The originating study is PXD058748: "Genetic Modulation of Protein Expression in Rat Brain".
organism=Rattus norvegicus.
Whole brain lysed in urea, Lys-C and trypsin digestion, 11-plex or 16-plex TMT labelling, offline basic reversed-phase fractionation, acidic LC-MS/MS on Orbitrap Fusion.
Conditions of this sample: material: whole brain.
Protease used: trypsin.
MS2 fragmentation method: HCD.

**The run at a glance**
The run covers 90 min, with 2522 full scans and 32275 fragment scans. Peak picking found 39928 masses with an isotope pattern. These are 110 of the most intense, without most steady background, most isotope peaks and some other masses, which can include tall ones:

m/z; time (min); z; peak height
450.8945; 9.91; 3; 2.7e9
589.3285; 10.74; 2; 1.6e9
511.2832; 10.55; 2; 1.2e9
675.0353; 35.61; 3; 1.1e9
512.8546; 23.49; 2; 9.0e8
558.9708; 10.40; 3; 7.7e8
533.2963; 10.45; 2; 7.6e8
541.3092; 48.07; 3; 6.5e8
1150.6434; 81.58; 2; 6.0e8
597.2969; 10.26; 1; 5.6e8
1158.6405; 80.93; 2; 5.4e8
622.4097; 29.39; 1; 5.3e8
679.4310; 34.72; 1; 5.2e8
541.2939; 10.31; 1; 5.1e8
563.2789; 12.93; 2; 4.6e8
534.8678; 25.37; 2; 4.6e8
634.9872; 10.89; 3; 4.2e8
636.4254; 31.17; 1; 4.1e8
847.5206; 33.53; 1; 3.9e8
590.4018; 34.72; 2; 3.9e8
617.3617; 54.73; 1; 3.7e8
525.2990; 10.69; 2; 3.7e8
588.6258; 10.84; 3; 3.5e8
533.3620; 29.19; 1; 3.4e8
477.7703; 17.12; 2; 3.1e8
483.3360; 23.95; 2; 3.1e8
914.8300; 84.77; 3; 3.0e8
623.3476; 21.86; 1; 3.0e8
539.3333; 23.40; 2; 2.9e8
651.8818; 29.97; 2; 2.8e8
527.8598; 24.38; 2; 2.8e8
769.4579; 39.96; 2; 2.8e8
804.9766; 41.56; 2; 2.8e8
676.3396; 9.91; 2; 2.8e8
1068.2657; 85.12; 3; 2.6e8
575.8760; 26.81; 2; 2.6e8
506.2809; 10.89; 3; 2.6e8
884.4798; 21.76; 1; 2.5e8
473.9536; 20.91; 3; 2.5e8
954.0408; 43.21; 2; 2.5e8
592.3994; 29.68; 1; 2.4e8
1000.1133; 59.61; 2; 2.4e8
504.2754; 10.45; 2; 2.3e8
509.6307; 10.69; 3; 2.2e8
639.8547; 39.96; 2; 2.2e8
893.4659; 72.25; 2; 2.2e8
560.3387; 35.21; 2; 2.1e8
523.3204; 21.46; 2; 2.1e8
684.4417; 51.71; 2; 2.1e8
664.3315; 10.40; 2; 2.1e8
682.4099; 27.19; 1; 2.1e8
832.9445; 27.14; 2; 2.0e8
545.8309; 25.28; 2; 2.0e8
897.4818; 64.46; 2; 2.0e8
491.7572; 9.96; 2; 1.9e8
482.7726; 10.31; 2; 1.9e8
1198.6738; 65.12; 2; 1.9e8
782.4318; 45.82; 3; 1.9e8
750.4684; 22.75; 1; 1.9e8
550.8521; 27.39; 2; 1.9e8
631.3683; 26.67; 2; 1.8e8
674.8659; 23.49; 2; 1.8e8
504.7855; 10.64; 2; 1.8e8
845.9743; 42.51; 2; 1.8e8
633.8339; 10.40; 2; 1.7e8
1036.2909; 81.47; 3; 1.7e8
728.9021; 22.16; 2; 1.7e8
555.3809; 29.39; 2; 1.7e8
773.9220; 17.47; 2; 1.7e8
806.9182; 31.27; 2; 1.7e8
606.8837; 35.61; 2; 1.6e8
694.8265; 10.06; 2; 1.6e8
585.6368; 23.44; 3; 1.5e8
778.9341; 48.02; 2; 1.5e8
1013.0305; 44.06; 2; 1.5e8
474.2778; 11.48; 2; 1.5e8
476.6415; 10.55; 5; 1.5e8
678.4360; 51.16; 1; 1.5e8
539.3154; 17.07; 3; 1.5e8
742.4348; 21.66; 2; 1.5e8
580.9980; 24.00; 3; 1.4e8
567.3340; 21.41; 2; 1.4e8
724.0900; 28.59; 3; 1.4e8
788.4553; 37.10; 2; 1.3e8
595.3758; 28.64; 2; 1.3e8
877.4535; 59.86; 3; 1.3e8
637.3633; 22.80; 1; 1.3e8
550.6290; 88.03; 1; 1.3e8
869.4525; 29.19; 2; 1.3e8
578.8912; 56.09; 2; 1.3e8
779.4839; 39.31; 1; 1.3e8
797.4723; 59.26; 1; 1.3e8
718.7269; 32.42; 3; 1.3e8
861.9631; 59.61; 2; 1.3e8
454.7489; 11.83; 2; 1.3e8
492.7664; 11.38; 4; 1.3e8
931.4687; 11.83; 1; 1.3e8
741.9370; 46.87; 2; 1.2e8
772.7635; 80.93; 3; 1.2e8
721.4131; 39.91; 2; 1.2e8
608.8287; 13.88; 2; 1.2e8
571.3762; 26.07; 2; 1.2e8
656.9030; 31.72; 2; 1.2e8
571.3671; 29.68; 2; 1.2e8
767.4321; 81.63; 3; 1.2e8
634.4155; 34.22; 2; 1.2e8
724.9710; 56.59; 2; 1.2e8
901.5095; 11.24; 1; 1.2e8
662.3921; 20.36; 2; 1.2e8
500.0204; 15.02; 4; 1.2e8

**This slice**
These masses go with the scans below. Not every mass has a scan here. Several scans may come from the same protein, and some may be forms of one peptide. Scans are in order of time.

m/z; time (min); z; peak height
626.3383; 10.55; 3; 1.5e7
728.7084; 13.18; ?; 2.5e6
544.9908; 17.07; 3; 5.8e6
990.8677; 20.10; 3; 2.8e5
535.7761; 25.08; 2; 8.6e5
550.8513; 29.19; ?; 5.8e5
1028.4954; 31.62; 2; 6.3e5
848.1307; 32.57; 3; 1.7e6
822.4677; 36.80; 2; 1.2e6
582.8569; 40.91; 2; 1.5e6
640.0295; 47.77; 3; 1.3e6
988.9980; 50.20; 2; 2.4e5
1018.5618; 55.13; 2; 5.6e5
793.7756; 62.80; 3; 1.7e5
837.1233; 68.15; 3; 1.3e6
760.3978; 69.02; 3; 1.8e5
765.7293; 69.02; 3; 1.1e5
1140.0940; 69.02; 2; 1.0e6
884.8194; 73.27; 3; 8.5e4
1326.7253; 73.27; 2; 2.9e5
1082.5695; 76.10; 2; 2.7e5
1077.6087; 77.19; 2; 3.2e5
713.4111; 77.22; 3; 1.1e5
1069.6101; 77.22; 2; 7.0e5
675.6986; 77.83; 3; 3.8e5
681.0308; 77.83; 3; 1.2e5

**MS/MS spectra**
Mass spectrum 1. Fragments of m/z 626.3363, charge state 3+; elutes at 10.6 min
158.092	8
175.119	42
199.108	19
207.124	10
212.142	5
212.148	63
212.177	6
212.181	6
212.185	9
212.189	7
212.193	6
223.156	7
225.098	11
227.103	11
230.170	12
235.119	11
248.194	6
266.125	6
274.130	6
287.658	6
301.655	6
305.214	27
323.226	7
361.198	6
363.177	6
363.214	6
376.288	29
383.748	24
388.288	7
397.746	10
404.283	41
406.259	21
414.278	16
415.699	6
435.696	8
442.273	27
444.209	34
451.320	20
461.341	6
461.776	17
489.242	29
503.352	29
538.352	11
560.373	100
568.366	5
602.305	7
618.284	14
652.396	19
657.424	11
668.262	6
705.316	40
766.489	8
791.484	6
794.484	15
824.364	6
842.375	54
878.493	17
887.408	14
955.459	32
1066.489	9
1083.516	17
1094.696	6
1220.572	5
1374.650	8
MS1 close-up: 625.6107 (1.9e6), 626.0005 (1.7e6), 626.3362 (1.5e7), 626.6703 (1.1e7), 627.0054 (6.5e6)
Call: (+304.21)-VVGPHQLHSEANER [99%]
From: Uncharacterized protein RGD1309188_predicted (Timm29, A6JNT6)
Peak assignments: 158.09 y1-17; 175.12 y1; 207.12 internal PH-28; 225.10 internal HS; 235.12 internal PH; 266.13 internal HQ; 305.21 tag ion; 363.18 internal PHQ; 376.29 a1; 397.75 b5^2; 404.28 b1; 461.78 b6^2; 489.24 y4; 503.35 b2; 560.37 b3; 618.28 y5; 657.42 b4; 705.32 y6; 766.49 a5; 794.48 b5; 824.36 y7-18; 842.38 y7; 955.46 y8; 1066.49 y9-17; 1083.52 y9; 1220.57 y10; 1374.65 y12

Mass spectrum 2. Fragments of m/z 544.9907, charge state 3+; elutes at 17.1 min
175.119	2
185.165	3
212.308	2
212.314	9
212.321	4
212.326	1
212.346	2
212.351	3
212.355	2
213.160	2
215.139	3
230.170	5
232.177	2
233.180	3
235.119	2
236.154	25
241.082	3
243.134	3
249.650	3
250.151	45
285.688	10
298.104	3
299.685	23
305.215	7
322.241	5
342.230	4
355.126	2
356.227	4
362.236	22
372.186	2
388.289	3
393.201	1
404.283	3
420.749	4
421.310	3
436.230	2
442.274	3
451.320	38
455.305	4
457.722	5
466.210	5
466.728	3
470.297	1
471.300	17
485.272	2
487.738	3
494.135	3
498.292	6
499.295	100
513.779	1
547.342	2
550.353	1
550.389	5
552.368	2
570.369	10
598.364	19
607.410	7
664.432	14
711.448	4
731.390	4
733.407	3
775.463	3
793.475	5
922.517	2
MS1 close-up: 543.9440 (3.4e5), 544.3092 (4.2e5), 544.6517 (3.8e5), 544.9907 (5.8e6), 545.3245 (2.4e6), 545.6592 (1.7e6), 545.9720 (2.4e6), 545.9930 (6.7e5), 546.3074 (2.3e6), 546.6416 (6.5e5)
Call: no peptide assigned

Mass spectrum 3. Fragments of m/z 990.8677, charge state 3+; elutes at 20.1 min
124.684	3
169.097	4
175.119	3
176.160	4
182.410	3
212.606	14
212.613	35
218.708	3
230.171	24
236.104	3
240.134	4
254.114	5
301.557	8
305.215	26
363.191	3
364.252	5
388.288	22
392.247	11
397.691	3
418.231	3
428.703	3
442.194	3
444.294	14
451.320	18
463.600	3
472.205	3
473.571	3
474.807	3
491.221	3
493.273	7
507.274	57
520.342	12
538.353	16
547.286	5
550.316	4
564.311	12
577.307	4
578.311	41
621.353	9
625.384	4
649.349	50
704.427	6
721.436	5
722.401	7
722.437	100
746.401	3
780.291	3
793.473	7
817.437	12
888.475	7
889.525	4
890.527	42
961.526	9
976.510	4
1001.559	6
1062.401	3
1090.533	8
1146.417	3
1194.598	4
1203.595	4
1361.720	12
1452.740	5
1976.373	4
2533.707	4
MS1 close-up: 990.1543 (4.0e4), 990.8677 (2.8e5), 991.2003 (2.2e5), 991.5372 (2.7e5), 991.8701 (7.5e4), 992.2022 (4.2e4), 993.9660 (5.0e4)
Call: (+304.21)-SDAAPAASDSK(+304.21)PSSAEPAPSSK(+304.21) [99%]
From: a variant or close relative of Brain acid soluble protein 1 (Basp1, Q05175)
Peak assignments: 169.10 internal AP; 240.13 internal AAP; 305.22 tag ion; 364.25 a1; 392.25 b1; 442.19 internal PAASD; 451.32 y1; 472.21 internal PSSAE; 507.27 b2; 520.34 y2-18; 538.35 y2; 550.32 a3; 578.31 b3; 621.35 a4; 625.38 y3; 649.35 b4; 704.43 y4-18; 722.40 internal SDSK(+304.21); 722.44 y4; 746.40 b5; 793.47 y5; 817.44 b6; 888.48 b7; 890.53 y6; 976.51 b15^2; 1001.56 y7-18; 1090.53 b9; 1361.72 y11

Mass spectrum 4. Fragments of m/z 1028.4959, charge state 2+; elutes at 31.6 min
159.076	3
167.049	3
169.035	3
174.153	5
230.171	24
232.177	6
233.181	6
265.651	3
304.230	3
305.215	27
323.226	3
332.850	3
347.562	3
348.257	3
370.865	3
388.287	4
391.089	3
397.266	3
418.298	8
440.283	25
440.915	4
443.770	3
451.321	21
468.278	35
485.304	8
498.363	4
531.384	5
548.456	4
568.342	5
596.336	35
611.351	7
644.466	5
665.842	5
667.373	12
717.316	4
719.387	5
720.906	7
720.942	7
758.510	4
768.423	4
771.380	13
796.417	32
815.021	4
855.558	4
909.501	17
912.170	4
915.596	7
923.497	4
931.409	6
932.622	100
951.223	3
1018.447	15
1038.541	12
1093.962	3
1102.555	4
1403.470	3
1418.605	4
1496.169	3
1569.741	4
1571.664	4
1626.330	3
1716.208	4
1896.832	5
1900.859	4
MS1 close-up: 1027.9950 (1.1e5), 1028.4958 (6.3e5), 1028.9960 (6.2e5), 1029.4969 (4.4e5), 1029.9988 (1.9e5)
Call: (+304.21)-YQAELESC(+57.02)C(+57.02)C(+57.02)K(+304.21) [99%]
From: Mitochondrial potassium channel ATP-binding subunit (Abcb8, Q5RKI8)
Peak assignments: 305.22 tag ion; 440.28 a1; 451.32 y1; 468.28 b1; 568.34 a2; 596.34 b2; 611.35 y2; 667.37 b3; 768.42 a4; 771.38 y3; 796.42 b4; 909.50 b5; 931.41 y4; 1018.45 y5; 1038.54 b6

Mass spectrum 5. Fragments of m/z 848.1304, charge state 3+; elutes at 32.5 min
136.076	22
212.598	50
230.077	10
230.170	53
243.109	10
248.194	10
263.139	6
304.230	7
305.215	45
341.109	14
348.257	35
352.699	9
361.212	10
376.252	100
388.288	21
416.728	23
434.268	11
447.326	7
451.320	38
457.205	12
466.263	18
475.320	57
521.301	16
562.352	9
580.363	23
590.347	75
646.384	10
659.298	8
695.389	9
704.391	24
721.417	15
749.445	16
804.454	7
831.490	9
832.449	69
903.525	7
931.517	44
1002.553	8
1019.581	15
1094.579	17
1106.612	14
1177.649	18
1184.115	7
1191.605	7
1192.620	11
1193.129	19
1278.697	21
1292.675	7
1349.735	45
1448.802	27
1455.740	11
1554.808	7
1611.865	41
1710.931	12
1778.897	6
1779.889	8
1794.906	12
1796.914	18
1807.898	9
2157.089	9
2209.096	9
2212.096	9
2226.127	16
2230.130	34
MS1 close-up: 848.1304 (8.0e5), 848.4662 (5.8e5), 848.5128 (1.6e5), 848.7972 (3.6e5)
Call: (+304.21)-AVDNQVYVATASPARDEK(+304.21) [99%]
From: Omega-amidase NIT2 (Nit2, Q497B0)
Peak assignments: 136.08 immonium Y; 230.08 internal DN; 243.11 internal NQ; 263.14 internal VY; 305.22 tag ion; 348.26 a1; 376.25 b1; 447.33 a2; 451.32 y1; 457.21 internal VDNQ; 475.32 b2; 562.35 a3; 580.36 y2; 590.35 b3; 695.39 y3; 704.39 b4; 804.45 a5; 832.45 b5; 903.53 a6; 931.52 b6; 1002.55 y6-17; 1019.58 y6; 1094.58 b7; 1106.61 y7; 1177.65 y8; 1278.70 y9; 1349.74 y10; 1448.80 y11; 1611.87 y12; 1710.93 y13

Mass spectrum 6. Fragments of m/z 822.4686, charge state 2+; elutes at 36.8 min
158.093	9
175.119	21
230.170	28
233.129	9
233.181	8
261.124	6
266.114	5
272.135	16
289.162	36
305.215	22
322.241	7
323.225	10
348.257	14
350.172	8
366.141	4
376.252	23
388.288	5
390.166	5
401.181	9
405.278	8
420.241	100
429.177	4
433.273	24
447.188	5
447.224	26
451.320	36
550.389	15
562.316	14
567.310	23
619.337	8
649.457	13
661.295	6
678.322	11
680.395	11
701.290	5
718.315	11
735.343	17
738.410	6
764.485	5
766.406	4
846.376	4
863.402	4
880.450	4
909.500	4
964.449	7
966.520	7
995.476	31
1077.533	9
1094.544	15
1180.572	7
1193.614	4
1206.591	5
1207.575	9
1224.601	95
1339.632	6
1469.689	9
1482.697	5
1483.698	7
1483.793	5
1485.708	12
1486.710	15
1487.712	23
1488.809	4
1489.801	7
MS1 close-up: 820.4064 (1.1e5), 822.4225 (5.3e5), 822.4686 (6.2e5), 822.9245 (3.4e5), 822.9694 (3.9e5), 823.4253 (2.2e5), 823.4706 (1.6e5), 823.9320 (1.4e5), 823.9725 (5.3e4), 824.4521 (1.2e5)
Call: (+304.21)-QEGFNDVVK(+304.21) [99%]
From: Glutamyl-tRNA(Gln) amidotransferase subunit A, mitochondrial (Qrsl1, Q5FWT5)
Peak assignments: 305.22 tag ion; 405.28 a1; 433.27 b1; 451.32 y1; 550.39 y2; 562.32 b2; 619.34 b3; 649.46 y3; 738.41 a4; 764.49 y4; 766.41 b4; 880.45 b5; 995.48 b6; 1094.54 b7; 1193.61 b8

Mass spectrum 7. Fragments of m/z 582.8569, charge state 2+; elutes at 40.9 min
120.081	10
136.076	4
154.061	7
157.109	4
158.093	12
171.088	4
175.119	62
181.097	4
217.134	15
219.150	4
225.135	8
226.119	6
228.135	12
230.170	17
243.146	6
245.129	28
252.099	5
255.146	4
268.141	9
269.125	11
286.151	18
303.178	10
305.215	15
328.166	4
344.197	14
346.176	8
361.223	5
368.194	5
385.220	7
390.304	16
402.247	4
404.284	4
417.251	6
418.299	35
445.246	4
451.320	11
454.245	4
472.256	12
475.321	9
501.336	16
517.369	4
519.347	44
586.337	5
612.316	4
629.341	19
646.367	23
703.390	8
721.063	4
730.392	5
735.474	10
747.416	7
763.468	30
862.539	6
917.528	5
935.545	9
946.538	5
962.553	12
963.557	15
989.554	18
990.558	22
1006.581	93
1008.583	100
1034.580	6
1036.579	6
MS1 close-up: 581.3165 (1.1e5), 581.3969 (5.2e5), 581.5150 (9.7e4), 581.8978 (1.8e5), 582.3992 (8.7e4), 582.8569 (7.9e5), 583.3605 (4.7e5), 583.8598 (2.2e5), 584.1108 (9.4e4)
Call: (+304.21)-LTPFVQR [70%]
From: Apolipoprotein A-II (Apoa2, P04638), if the peptide is right
Peak assignments: 120.08 immonium F; 157.11 y1-18; 158.09 y1-17; 175.12 y1; 286.15 y2-17; 303.18 y2; 305.22 tag ion; 328.17 internal TPF-18; 344.20 internal PFV; 346.18 internal TPF; 385.22 y3-17; 390.30 a1; 402.25 y3; 418.30 b1; 445.25 internal TPFV; 472.26 internal PFVQ; 501.34 b2-18; 519.35 b2; 629.34 y5-17; 646.37 y5; 730.39 y6-17; 735.47 a4; 747.42 y6; 763.47 b4; 862.54 b5

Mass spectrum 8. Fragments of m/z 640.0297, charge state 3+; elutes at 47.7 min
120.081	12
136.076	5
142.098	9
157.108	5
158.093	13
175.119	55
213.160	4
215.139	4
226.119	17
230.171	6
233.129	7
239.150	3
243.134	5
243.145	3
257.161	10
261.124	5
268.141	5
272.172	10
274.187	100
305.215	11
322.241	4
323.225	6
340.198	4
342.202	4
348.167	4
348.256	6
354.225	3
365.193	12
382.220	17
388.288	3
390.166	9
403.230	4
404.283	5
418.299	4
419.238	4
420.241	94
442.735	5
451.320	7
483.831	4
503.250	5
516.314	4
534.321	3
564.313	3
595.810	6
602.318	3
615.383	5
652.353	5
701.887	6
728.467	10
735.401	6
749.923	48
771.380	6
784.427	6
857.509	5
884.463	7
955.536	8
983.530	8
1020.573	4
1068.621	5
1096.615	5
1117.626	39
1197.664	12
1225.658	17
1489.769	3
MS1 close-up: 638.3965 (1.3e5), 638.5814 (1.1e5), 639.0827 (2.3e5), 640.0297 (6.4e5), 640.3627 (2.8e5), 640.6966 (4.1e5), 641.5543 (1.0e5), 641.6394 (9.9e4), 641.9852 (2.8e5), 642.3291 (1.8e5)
Call: (+304.21)-DPQRPYELVIEVR [99%]
From: Protocadherin 10 (Pcdh10, D3ZRX7)
Peak assignments: 136.08 immonium Y; 157.11 y1-18; 158.09 y1-17; 175.12 y1; 213.16 internal LV; 215.14 internal EL-28; 226.12 internal PQ; 233.13 internal PY-28; 243.13 internal EL; 257.16 y2-17; 261.12 internal PY; 274.19 y2; 305.22 tag ion; 342.20 internal ELV; 382.22 internal PQR; 390.17 internal PYE; 403.23 y3; 420.24 b1; 503.25 internal PYEL; 516.31 y4; 595.81 b7^2; 602.32 internal PYELV; 615.38 y5; 652.35 b8^2; 701.89 b9^2; 728.47 y6; 749.92 y12^2; 771.38 internal PQRPYE; 784.43 b4-17; 857.51 y7; 1020.57 y8; 1117.63 y9

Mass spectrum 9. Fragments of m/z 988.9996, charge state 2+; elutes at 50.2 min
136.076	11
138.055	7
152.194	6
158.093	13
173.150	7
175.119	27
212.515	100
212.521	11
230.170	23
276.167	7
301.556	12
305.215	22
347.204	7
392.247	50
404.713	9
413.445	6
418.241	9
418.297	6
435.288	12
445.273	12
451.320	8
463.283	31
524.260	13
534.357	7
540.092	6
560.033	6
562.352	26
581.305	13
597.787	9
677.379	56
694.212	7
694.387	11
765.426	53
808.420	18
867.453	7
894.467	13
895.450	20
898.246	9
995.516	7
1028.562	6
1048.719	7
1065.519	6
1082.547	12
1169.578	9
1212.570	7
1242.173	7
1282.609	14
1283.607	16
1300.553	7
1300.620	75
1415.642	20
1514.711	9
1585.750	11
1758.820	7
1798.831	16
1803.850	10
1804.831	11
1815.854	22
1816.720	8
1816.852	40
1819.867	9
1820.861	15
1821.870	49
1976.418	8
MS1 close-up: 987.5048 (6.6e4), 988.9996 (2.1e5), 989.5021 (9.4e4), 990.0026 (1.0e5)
Call: (+304.21)-SAVDMSSTEALYAATR [99%]
From: Glutamyl-tRNA(Gln) amidotransferase subunit A, mitochondrial (Qrsl1, Q5FWT5)
Peak assignments: 136.08 immonium Y; 158.09 y1-17; 175.12 y1; 276.17 y2; 305.22 tag ion; 347.20 y3; 392.25 b1; 418.24 y4; 435.29 a2; 445.27 b2-18; 463.28 b2; 534.36 a3; 562.35 b3; 581.31 y5; 677.38 b4; 694.39 y6; 765.43 y7; 808.42 b5; 867.45 a6; 894.47 y8; 895.45 b6; 995.52 y9; 1065.52 b8-18; 1082.55 y10; 1169.58 y11; 1212.57 b9; 1282.61 y12-18; 1283.61 b10; 1300.62 y12; 1415.64 y13; 1514.71 y14; 1585.75 y15

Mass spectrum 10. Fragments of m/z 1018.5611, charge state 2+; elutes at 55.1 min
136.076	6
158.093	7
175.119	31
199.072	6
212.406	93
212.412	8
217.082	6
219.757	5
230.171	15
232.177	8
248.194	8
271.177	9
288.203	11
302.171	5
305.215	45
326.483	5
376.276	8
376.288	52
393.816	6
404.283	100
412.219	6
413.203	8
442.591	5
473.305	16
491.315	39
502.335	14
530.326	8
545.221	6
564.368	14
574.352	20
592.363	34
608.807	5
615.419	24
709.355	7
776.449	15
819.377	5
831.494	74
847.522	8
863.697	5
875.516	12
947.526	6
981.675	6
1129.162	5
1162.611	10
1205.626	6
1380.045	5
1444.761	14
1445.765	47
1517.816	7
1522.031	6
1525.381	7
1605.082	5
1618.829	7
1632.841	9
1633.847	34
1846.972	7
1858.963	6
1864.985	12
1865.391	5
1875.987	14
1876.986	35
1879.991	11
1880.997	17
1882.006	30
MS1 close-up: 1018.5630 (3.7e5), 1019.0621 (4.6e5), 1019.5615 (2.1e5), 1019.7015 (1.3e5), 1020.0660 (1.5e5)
Call: (+304.21)-VSTPSVQSDSEITILR [99%]
From: N-acetylaspartylglutamate synthase (Rimkla, D4A7C3)
Peak assignments: 158.09 y1-17; 175.12 y1; 199.07 internal SE-18; 217.08 internal SE; 271.18 y2-17; 288.20 y2; 305.22 tag ion; 376.29 a1; 404.28 b1; 412.22 internal PSVQ; 473.31 b2-18; 491.32 b2; 502.34 y4; 564.37 a3; 574.35 b3-18; 592.36 b3; 615.42 y5; 776.45 b5; 831.49 y7; 847.52 a6; 875.52 b6; 1205.63 b9; 1444.76 y13; 1632.84 y15

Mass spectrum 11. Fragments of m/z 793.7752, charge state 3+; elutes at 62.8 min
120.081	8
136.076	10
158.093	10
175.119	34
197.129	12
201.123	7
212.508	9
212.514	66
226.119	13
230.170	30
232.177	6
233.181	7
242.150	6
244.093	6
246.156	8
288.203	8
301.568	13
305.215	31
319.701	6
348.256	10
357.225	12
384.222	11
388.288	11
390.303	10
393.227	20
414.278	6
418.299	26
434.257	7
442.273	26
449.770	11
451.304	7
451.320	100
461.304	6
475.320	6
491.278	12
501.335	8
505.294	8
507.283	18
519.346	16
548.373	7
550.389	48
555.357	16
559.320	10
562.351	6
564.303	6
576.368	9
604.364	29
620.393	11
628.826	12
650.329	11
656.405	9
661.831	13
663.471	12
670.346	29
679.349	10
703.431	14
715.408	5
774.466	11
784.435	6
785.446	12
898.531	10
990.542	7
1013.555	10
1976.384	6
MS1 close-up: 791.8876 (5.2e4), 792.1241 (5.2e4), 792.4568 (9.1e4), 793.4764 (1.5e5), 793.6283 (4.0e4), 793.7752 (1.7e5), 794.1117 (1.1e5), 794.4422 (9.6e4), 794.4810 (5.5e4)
Call: (+304.21)-HITELDNETVMEIVK(+304.21) [99%]
From: F-box and leucine-rich repeat protein 17 (Fbxl17, A0ABK0KYW3)
Peak assignments: 305.22 tag ion; 319.70 b3-18^2; 384.22 b4-18^2; 393.23 b4^2; 414.28 a1; 442.27 b1; 449.77 b5^2; 451.32 y1; 507.28 b6^2; 550.39 y2; 555.36 b2; 564.30 b7^2; 628.83 b8^2; 656.41 b3; 663.47 y3; 670.35 b9-18^2; 679.35 b9^2; 785.45 b4; 898.53 b5; 1013.56 b6

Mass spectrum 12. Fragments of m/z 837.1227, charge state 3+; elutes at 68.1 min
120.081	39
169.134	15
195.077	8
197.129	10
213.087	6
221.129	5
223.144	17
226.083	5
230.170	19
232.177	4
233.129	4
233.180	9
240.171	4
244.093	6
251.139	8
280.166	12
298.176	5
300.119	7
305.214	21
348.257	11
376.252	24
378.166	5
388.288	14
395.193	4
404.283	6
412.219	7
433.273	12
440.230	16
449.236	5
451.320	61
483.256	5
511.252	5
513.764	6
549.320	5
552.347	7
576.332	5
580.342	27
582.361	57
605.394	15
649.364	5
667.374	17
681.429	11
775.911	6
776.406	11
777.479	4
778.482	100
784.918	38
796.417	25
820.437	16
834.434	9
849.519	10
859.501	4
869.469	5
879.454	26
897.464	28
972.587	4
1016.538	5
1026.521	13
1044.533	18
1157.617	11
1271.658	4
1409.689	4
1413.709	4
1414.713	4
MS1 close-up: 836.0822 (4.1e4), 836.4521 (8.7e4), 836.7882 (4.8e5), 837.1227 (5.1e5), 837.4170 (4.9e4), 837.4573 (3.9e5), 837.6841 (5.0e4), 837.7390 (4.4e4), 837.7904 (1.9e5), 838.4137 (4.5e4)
Call: (+304.21)-AGFSETFLNEM(+15.99)IAPVMK(+304.21) [90%]
From: Prenylcysteine oxidase 1 (Pcyox1, Q99ML5)
Peak assignments: 120.08 immonium F; 169.13 internal PV-28; 197.13 internal PV; 226.08 internal NE-18; 244.09 internal NE; 305.21 tag ion; 348.26 a1; 376.25 b1; 378.17 internal ETF; 433.27 b2; 451.32 y1; 552.35 a3; 580.34 b3; 582.36 y2; 649.36 b4-18; 667.37 b4; 681.43 y3; 778.48 y4; 796.42 b5; 849.52 y5; 869.47 a6; 879.45 b6-18; 897.46 b6; 1016.54 a7; 1026.52 b7-18; 1044.53 b7; 1157.62 b8; 1271.66 b9

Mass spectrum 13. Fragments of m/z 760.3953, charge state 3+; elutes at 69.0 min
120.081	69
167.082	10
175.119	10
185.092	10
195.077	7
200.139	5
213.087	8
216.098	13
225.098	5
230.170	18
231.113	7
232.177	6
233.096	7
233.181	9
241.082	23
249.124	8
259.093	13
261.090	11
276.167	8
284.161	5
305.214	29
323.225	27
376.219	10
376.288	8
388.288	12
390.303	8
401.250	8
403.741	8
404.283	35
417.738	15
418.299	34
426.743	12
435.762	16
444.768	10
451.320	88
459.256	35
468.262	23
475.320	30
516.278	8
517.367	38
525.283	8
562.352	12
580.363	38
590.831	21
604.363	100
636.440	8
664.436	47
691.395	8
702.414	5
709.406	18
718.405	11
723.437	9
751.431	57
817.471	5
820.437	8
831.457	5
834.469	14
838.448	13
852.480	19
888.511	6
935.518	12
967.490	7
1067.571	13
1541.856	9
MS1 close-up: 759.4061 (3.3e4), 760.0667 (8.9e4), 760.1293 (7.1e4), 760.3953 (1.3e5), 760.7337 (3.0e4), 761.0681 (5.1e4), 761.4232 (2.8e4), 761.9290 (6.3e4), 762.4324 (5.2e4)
Call: (+304.21)-VAEFTTNLMEEEEK(+304.21) selected as M+1 [70%] / (+304.21)-VAEFTTDLMEEEEK(+304.21) [15%]
Another sequence also explains some of the peaks.
From: a variant or close relative of Myosin-9 (Myh9, Q62812), if the peptide is right
Peak assignments, taking the likeliest candidate: 120.08 immonium F; 216.10 internal TN; 231.11 internal FT-18; 233.10 internal ME-28; 241.08 internal EE-18; 249.12 internal FT; 259.09 internal EE; 261.09 internal ME; 305.21 tag ion; 376.29 a1; 404.28 b1; 451.32 y1; 475.32 b2; 562.35 y2-18; 580.36 y2; 604.36 b3; 691.40 y3-18; 709.41 y3; 723.44 a4; 751.43 b4; 820.44 y4-18; 834.47 b5-18; 838.45 y4; 852.48 b5; 935.52 b6-18; 967.49 y5; 1067.57 b7

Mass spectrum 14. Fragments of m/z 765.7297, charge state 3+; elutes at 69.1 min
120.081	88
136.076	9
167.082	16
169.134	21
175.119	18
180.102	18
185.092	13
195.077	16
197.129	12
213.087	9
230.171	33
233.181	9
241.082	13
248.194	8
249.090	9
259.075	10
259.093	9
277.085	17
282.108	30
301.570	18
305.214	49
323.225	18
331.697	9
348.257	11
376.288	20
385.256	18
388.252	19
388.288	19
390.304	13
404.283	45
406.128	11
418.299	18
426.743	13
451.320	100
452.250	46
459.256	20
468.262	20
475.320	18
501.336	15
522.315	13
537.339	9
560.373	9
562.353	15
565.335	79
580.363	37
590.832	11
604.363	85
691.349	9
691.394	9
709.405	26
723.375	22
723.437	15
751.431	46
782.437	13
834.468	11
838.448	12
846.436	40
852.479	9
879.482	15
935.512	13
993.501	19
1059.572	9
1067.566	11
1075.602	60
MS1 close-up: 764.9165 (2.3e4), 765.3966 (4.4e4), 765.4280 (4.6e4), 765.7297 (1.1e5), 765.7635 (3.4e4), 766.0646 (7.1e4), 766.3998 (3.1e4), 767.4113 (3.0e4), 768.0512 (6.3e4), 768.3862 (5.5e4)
Call: (+304.21)-VAEFTTNLM(+15.99)EEEEK(+304.21) selected as M+1 [90%]
From: a variant or close relative of Myosin-9 (Myh9, Q62812)
Peak assignments: 120.08 immonium F; 305.21 tag ion; 376.29 a1; 404.28 b1; 406.13 internal M(+15.99)EE; 451.32 y1; 475.32 b2; 562.35 y2-18; 580.36 y2; 604.36 b3; 691.39 y3-18; 709.41 y3; 723.44 a4; 751.43 b4; 834.47 b5-18; 838.45 y4; 852.48 b5; 935.51 b6-18; 1067.57 b7

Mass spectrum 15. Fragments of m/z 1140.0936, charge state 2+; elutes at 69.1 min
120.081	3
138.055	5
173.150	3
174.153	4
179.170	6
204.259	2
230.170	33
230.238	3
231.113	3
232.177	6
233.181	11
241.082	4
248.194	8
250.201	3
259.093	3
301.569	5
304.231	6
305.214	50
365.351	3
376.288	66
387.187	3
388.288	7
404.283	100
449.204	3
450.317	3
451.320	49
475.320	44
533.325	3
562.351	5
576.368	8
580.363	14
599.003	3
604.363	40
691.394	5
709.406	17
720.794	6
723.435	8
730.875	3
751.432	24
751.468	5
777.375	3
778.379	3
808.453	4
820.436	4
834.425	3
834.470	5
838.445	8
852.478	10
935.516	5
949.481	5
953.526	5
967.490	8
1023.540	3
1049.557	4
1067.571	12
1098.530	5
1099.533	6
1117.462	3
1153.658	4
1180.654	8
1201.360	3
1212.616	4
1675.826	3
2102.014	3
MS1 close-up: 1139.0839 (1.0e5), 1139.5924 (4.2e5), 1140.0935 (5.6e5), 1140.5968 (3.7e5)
Call: (+304.21)-VAEFTTNLMEEEEK(+304.21) selected as M+1 [90%]
From: a variant or close relative of Myosin-9 (Myh9, Q62812)
Peak assignments: 120.08 immonium F; 241.08 internal EE-18; 259.09 internal EE; 305.21 tag ion; 376.29 a1; 404.28 b1; 449.20 internal AEFT; 451.32 y1; 475.32 b2; 562.35 y2-18; 576.37 a3; 580.36 y2; 604.36 b3; 691.39 y3-18; 709.41 y3; 723.44 a4; 751.43 b4; 820.44 y4-18; 834.47 b5-18; 838.45 y4; 852.48 b5; 935.52 b6-18; 949.48 y5-18; 953.53 b6; 967.49 y5; 1049.56 b7-18; 1067.57 b7; 1098.53 y6; 1099.53 y6 isotope; 1180.65 b8

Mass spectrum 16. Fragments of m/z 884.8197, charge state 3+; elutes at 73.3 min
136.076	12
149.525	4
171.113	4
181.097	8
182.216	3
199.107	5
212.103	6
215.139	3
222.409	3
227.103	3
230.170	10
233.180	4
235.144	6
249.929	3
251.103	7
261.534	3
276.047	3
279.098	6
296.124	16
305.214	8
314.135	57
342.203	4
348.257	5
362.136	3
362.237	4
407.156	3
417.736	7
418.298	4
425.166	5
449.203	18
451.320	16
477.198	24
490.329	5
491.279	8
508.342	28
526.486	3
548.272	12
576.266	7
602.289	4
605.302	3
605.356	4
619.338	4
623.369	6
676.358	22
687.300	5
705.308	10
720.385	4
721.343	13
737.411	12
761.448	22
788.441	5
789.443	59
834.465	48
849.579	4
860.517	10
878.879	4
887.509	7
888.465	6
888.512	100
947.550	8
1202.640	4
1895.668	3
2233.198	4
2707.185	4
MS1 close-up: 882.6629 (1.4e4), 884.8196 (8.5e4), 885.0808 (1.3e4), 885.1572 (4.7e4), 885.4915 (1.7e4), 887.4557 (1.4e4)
Call: (+304.21)-GEQGLVPTDYVEILPNDGK(+304.21) [99%]
From: Sorting nexin 9 (Snx9, A0A8I6A3C7)
Peak assignments: 136.08 immonium Y; 171.11 internal GL; 181.10 internal PT-18; 199.11 internal PT; 212.10 internal PN; 251.10 internal DY-28; 279.10 internal DY; 296.12 internal PTD-18; 305.21 tag ion; 314.14 internal PTD; 342.20 internal VEI; 362.24 b1; 417.74 y5^2; 451.32 y1; 477.20 internal PTDY; 490.33 y2-18; 491.28 b2; 508.34 y2; 576.27 internal PTDYV; 605.36 y3-18; 619.34 b3; 623.37 y3; 676.36 b4; 705.31 internal PTDYVE; 720.39 y4-17; 737.41 y4; 761.45 a5; 789.44 b5; 834.47 y5; 860.52 a6; 888.51 b6; 947.55 y6

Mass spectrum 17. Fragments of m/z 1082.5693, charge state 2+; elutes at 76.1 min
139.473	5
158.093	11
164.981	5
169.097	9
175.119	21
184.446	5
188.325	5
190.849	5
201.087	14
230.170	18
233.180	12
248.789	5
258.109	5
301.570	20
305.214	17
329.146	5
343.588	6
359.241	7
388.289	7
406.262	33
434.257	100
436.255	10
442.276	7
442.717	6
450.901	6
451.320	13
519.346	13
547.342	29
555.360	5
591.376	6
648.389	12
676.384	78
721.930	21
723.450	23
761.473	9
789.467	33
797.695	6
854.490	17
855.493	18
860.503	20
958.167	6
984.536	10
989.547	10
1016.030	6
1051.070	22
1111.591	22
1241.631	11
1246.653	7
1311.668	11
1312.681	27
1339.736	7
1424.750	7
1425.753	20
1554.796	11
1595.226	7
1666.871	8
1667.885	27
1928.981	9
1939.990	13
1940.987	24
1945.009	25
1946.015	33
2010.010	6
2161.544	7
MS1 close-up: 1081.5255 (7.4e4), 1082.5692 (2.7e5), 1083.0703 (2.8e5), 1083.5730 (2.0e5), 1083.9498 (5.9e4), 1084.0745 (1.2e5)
Call: (+304.21)-EIEIAEQEM(+15.99)PALMALR [50%] / (+304.21)-EIEIAEQEMPALM(+15.99)ALR [45%]
These differ only in where the modification sits.
From: Adenosylhomocysteinase-like 2 (Ahcyl2, A0A8I6ABA9)
Peak assignments, taking the likeliest candidate: 158.09 y1-17; 175.12 y1; 305.21 tag ion; 329.15 internal AEQ; 359.24 y3; 406.26 a1; 434.26 b1; 519.35 a2; 547.34 b2; 648.39 a3; 676.38 b3; 761.47 a4; 789.47 b4; 854.49 y8-64; 855.49 y8-64 isotope; 860.50 b5; 989.55 b6; 1111.59 y10-64; 1246.65 b8; 1311.67 y12-64; 1424.75 y13-64

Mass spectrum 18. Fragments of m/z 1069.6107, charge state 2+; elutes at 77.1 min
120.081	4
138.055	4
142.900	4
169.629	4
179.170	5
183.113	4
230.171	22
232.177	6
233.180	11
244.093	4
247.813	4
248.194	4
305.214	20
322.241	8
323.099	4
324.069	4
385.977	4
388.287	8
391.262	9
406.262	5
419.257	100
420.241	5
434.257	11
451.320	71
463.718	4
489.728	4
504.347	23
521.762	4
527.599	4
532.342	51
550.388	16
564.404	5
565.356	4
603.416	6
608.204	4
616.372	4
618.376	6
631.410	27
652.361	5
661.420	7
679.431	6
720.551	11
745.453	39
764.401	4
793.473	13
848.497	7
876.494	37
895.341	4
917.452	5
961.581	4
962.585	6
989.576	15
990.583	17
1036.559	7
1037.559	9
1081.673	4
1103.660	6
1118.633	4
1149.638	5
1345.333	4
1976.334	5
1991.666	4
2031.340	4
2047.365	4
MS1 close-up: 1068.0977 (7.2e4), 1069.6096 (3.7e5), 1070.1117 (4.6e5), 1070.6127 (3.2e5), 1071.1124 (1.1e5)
Call: (+304.21)-NIVNMLINENEVK(+304.21) [99%]
From: Dishevelled associated activator of morphogenesis 2 (Daam2, A0A0G2K988)
Peak assignments: 244.09 internal NE; 305.21 tag ion; 391.26 a1; 419.26 b1; 451.32 y1; 504.35 a2; 532.34 b2; 550.39 y2; 603.42 a3; 631.41 b3; 661.42 y3-18; 679.43 y3; 745.45 b4; 793.47 y4; 848.50 a5; 876.49 b5; 961.58 a6; 989.58 b6; 990.58 b6 isotope; 1036.56 y6; 1037.56 y6 isotope; 1149.64 y7

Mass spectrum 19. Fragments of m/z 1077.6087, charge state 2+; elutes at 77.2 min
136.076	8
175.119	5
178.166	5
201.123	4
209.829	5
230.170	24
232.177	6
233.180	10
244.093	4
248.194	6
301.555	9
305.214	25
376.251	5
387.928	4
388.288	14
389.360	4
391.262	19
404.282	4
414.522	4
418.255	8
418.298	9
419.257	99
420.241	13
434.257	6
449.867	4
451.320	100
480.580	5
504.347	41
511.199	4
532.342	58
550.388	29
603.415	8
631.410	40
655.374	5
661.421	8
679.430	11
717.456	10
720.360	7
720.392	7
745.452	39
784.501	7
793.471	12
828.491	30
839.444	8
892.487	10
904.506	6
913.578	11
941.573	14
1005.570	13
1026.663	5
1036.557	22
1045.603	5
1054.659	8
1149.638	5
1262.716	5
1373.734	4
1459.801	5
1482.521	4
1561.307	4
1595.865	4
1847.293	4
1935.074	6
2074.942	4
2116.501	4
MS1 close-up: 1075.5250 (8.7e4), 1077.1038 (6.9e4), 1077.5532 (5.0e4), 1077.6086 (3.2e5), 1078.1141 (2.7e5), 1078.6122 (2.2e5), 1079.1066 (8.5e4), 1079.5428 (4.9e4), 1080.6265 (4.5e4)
Compared with scan 18, this peptide measures about 16.00 Da heavier. The peaks in common include that scan's b3, b4, y1, y2, y3, y4, y6 and y7. Moved by the same mass: scan 18's b5 to 892.49, b6 to 1005.57.
Call: (+304.21)-NIVNM(+15.99)LINENEVK(+304.21) [99%]
From: Dishevelled associated activator of morphogenesis 2 (Daam2, A0A0G2K988)
Peak assignments: 244.09 internal NE; 305.21 tag ion; 391.26 a1; 419.26 b1; 451.32 y1; 504.35 a2; 532.34 b2; 550.39 y2; 603.42 a3; 631.41 b3; 661.42 y3-18; 679.43 y3; 717.46 a4; 745.45 b4; 793.47 y4; 828.49 b5-64; 892.49 b5; 904.51 y5-18; 941.57 b6-64; 1005.57 b6; 1036.56 y6; 1045.60 prec-64^2; 1054.66 b7-64; 1149.64 y7; 1262.72 y8; 1459.80 y10-64

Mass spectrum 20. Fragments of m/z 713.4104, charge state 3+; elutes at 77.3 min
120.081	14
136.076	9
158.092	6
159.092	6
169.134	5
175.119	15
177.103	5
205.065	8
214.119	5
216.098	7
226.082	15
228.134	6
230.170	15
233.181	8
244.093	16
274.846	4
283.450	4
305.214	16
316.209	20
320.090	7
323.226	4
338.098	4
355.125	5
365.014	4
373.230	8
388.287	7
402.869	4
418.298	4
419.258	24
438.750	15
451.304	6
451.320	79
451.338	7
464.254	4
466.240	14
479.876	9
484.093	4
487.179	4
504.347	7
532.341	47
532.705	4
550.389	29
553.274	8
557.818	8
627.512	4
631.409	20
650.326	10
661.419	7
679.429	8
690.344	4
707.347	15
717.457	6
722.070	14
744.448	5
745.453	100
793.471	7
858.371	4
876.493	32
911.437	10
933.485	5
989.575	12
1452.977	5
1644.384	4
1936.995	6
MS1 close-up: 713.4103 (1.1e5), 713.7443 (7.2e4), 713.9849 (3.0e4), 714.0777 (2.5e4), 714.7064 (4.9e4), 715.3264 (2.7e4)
Same neutral mass as scan 18, in a different charge state and at about the same time. Recurring here: scan 18's b3, b4, b5, b6, y1, y2, y3 and y4.
Call: (+304.21)-NIVNMLINENEVK(+304.21) [99%]
From: Dishevelled associated activator of morphogenesis 2 (Daam2, A0A0G2K988)
Peak assignments: 214.12 internal VN; 216.10 internal NE-28; 226.08 internal NE-18; 228.13 internal IN; 244.09 internal NE; 305.21 tag ion; 419.26 b1; 451.32 y1; 487.18 internal NENE; 504.35 a2; 532.34 b2; 550.39 y2; 631.41 b3; 661.42 y3-18; 679.43 y3; 717.46 a4; 745.45 b4; 793.47 y4; 876.49 b5; 989.58 b6

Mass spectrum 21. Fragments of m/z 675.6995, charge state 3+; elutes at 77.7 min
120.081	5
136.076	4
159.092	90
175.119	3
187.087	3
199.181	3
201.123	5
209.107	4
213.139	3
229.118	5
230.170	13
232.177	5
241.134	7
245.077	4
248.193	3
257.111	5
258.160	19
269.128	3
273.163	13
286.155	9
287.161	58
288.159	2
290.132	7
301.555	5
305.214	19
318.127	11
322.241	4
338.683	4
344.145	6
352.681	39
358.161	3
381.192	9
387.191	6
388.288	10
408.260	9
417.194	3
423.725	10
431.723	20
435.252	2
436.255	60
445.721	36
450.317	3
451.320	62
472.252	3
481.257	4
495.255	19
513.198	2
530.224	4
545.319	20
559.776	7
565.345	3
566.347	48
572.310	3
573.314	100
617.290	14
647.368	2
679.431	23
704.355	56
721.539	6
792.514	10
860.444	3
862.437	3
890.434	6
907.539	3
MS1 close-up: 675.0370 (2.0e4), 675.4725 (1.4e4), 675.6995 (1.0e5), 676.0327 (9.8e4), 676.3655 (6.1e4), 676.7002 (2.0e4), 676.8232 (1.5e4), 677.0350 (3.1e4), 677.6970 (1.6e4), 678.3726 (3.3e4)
Call: (+304.21)-MHMWVEDLLDK(+304.21) [99%]
From: Prenylcysteine oxidase 1 (Pcyox1, Q99ML5)
Peak assignments: 159.09 immonium W; 201.12 internal VE-28; 229.12 internal VE; 245.08 internal ED; 258.16 internal WV-28; 286.16 internal WV; 287.16 b2^2; 290.13 internal MW-28; 305.21 tag ion; 318.13 internal MW; 344.15 internal VED; 352.68 b3^2; 358.16 internal EDL; 408.26 a1; 417.19 internal MWV; 436.26 b1; 445.72 b4^2; 451.32 y1; 495.26 b5^2; 530.22 internal WVED; 545.32 a2; 559.78 b6^2; 566.35 y2; 573.31 b2; 617.29 b7^2; 679.43 y3; 704.36 b3; 792.51 y4; 862.44 a4; 890.43 b4; 907.54 y5

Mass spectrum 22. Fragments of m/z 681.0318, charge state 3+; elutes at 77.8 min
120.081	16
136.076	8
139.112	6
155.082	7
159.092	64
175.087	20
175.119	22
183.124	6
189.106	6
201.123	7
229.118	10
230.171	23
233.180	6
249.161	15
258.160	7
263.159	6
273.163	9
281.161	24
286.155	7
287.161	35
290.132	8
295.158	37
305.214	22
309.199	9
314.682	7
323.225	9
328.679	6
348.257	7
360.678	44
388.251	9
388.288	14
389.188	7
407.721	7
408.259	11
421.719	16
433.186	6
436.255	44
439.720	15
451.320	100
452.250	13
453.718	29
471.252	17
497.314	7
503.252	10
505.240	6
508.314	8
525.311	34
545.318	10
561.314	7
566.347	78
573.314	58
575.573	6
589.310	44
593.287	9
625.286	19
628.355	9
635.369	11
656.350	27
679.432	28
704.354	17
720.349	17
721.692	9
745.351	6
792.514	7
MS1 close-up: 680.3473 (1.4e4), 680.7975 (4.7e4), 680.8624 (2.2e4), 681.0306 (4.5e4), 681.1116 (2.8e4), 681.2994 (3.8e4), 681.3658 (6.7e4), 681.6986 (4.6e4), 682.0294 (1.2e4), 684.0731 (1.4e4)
Relative to scan 21, the neutral mass is about 16.00 Da heavier. Recurring here: scan 21's b1, b2, b2^2, y1, y2, y3 and y4. Shifted by that mass, divided by the ion's charge: that scan's b3 to 720.35, b3^2 to 360.68, b4^2 to 453.72, b5^2 to 503.25, b7^2 to 625.29.
Call: (+304.21)-MHM(+15.99)WVEDLLDK(+304.21) [70%] / (+304.21)-M(+15.99)HMWVEDLLDK(+304.21) [25%]
These differ only in where the modification sits.
From: Prenylcysteine oxidase 1 (Pcyox1, Q99ML5)
Peak assignments, taking the likeliest candidate: 159.09 immonium W; 201.12 internal VE-28; 229.12 internal VE; 258.16 internal WV-28; 286.16 internal WV; 287.16 b2^2; 305.21 tag ion; 360.68 b3^2; 388.25 y4-17^2; 408.26 a1; 436.26 b1; 451.32 y1; 453.72 b4^2; 503.25 b5^2; 545.32 a2; 566.35 y2; 573.31 b2; 625.29 b7^2; 656.35 b3-64; 679.43 y3; 720.35 b3; 792.51 y4

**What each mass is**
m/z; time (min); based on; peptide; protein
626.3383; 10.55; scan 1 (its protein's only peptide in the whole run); (+304.21)-VVGPHQLHSEANER; Timm29 (rests on one peptide)
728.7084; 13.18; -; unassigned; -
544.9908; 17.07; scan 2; unassigned; -
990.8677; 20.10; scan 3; (+304.21)-SDAAPAASDSK(+304.21)PSSAEPAPSSK(+304.21); a variant or close relative of Basp1
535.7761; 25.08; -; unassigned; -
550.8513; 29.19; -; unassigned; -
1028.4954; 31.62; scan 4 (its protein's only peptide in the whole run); (+304.21)-YQAELESC(+57.02)C(+57.02)C(+57.02)K(+304.21); Abcb8 (rests on one peptide)
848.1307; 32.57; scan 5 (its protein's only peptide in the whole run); (+304.21)-AVDNQVYVATASPARDEK(+304.21); Nit2 (rests on one peptide)
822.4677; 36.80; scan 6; (+304.21)-QEGFNDVVK(+304.21); Qrsl1
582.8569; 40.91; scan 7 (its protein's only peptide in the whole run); (+304.21)-LTPFVQR (uncertain); Apoa2, if the peptide is right (rests on one peptide)
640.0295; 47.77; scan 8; (+304.21)-DPQRPYELVIEVR; Pcdh10
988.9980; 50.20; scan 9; (+304.21)-SAVDMSSTEALYAATR; Qrsl1
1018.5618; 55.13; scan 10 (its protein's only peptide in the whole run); (+304.21)-VSTPSVQSDSEITILR; Rimkla (rests on one peptide)
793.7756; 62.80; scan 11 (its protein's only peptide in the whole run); (+304.21)-HITELDNETVMEIVK(+304.21); Fbxl17 (rests on one peptide)
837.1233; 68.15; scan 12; (+304.21)-AGFSETFLNEM(+15.99)IAPVMK(+304.21); Pcyox1
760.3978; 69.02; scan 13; (+304.21)-VAEFTTNLMEEEEK(+304.21) selected as M+1 (uncertain); a variant or close relative of Myh9, if the peptide is right
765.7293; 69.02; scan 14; (+304.21)-VAEFTTNLM(+15.99)EEEEK(+304.21) selected as M+1; a variant or close relative of Myh9
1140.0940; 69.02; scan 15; (+304.21)-VAEFTTNLMEEEEK(+304.21) selected as M+1; a variant or close relative of Myh9
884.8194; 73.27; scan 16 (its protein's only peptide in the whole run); (+304.21)-GEQGLVPTDYVEILPNDGK(+304.21); Snx9 (rests on one peptide)
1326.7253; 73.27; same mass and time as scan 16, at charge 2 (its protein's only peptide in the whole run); (+304.21)-GEQGLVPTDYVEILPNDGK(+304.21); Snx9 (rests on one peptide)
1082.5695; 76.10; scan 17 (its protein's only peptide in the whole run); (+304.21)-EIEIAEQEM(+15.99)PALMALR (site uncertain); Ahcyl2 (rests on one peptide)
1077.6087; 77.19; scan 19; (+304.21)-NIVNM(+15.99)LINENEVK(+304.21); Daam2
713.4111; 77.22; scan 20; (+304.21)-NIVNMLINENEVK(+304.21); Daam2
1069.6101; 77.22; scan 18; (+304.21)-NIVNMLINENEVK(+304.21); Daam2
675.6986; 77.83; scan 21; (+304.21)-MHMWVEDLLDK(+304.21); Pcyox1
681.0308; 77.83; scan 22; (+304.21)-MHM(+15.99)WVEDLLDK(+304.21) (site uncertain); Pcyox1

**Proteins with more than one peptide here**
- Scans 6 and 9: 2 peptides of Glutamyl-tRNA(Gln) amidotransferase subunit A, mitochondrial (Qrsl1, Q5FWT5). These scans cover residues 347-371 of its 525 residues.
- Scans 12, 21 and 22: 2 peptides of Prenylcysteine oxidase 1 (Pcyox1, Q99ML5). These scans cover residues 152-162 and 206-222 of its 504 residues.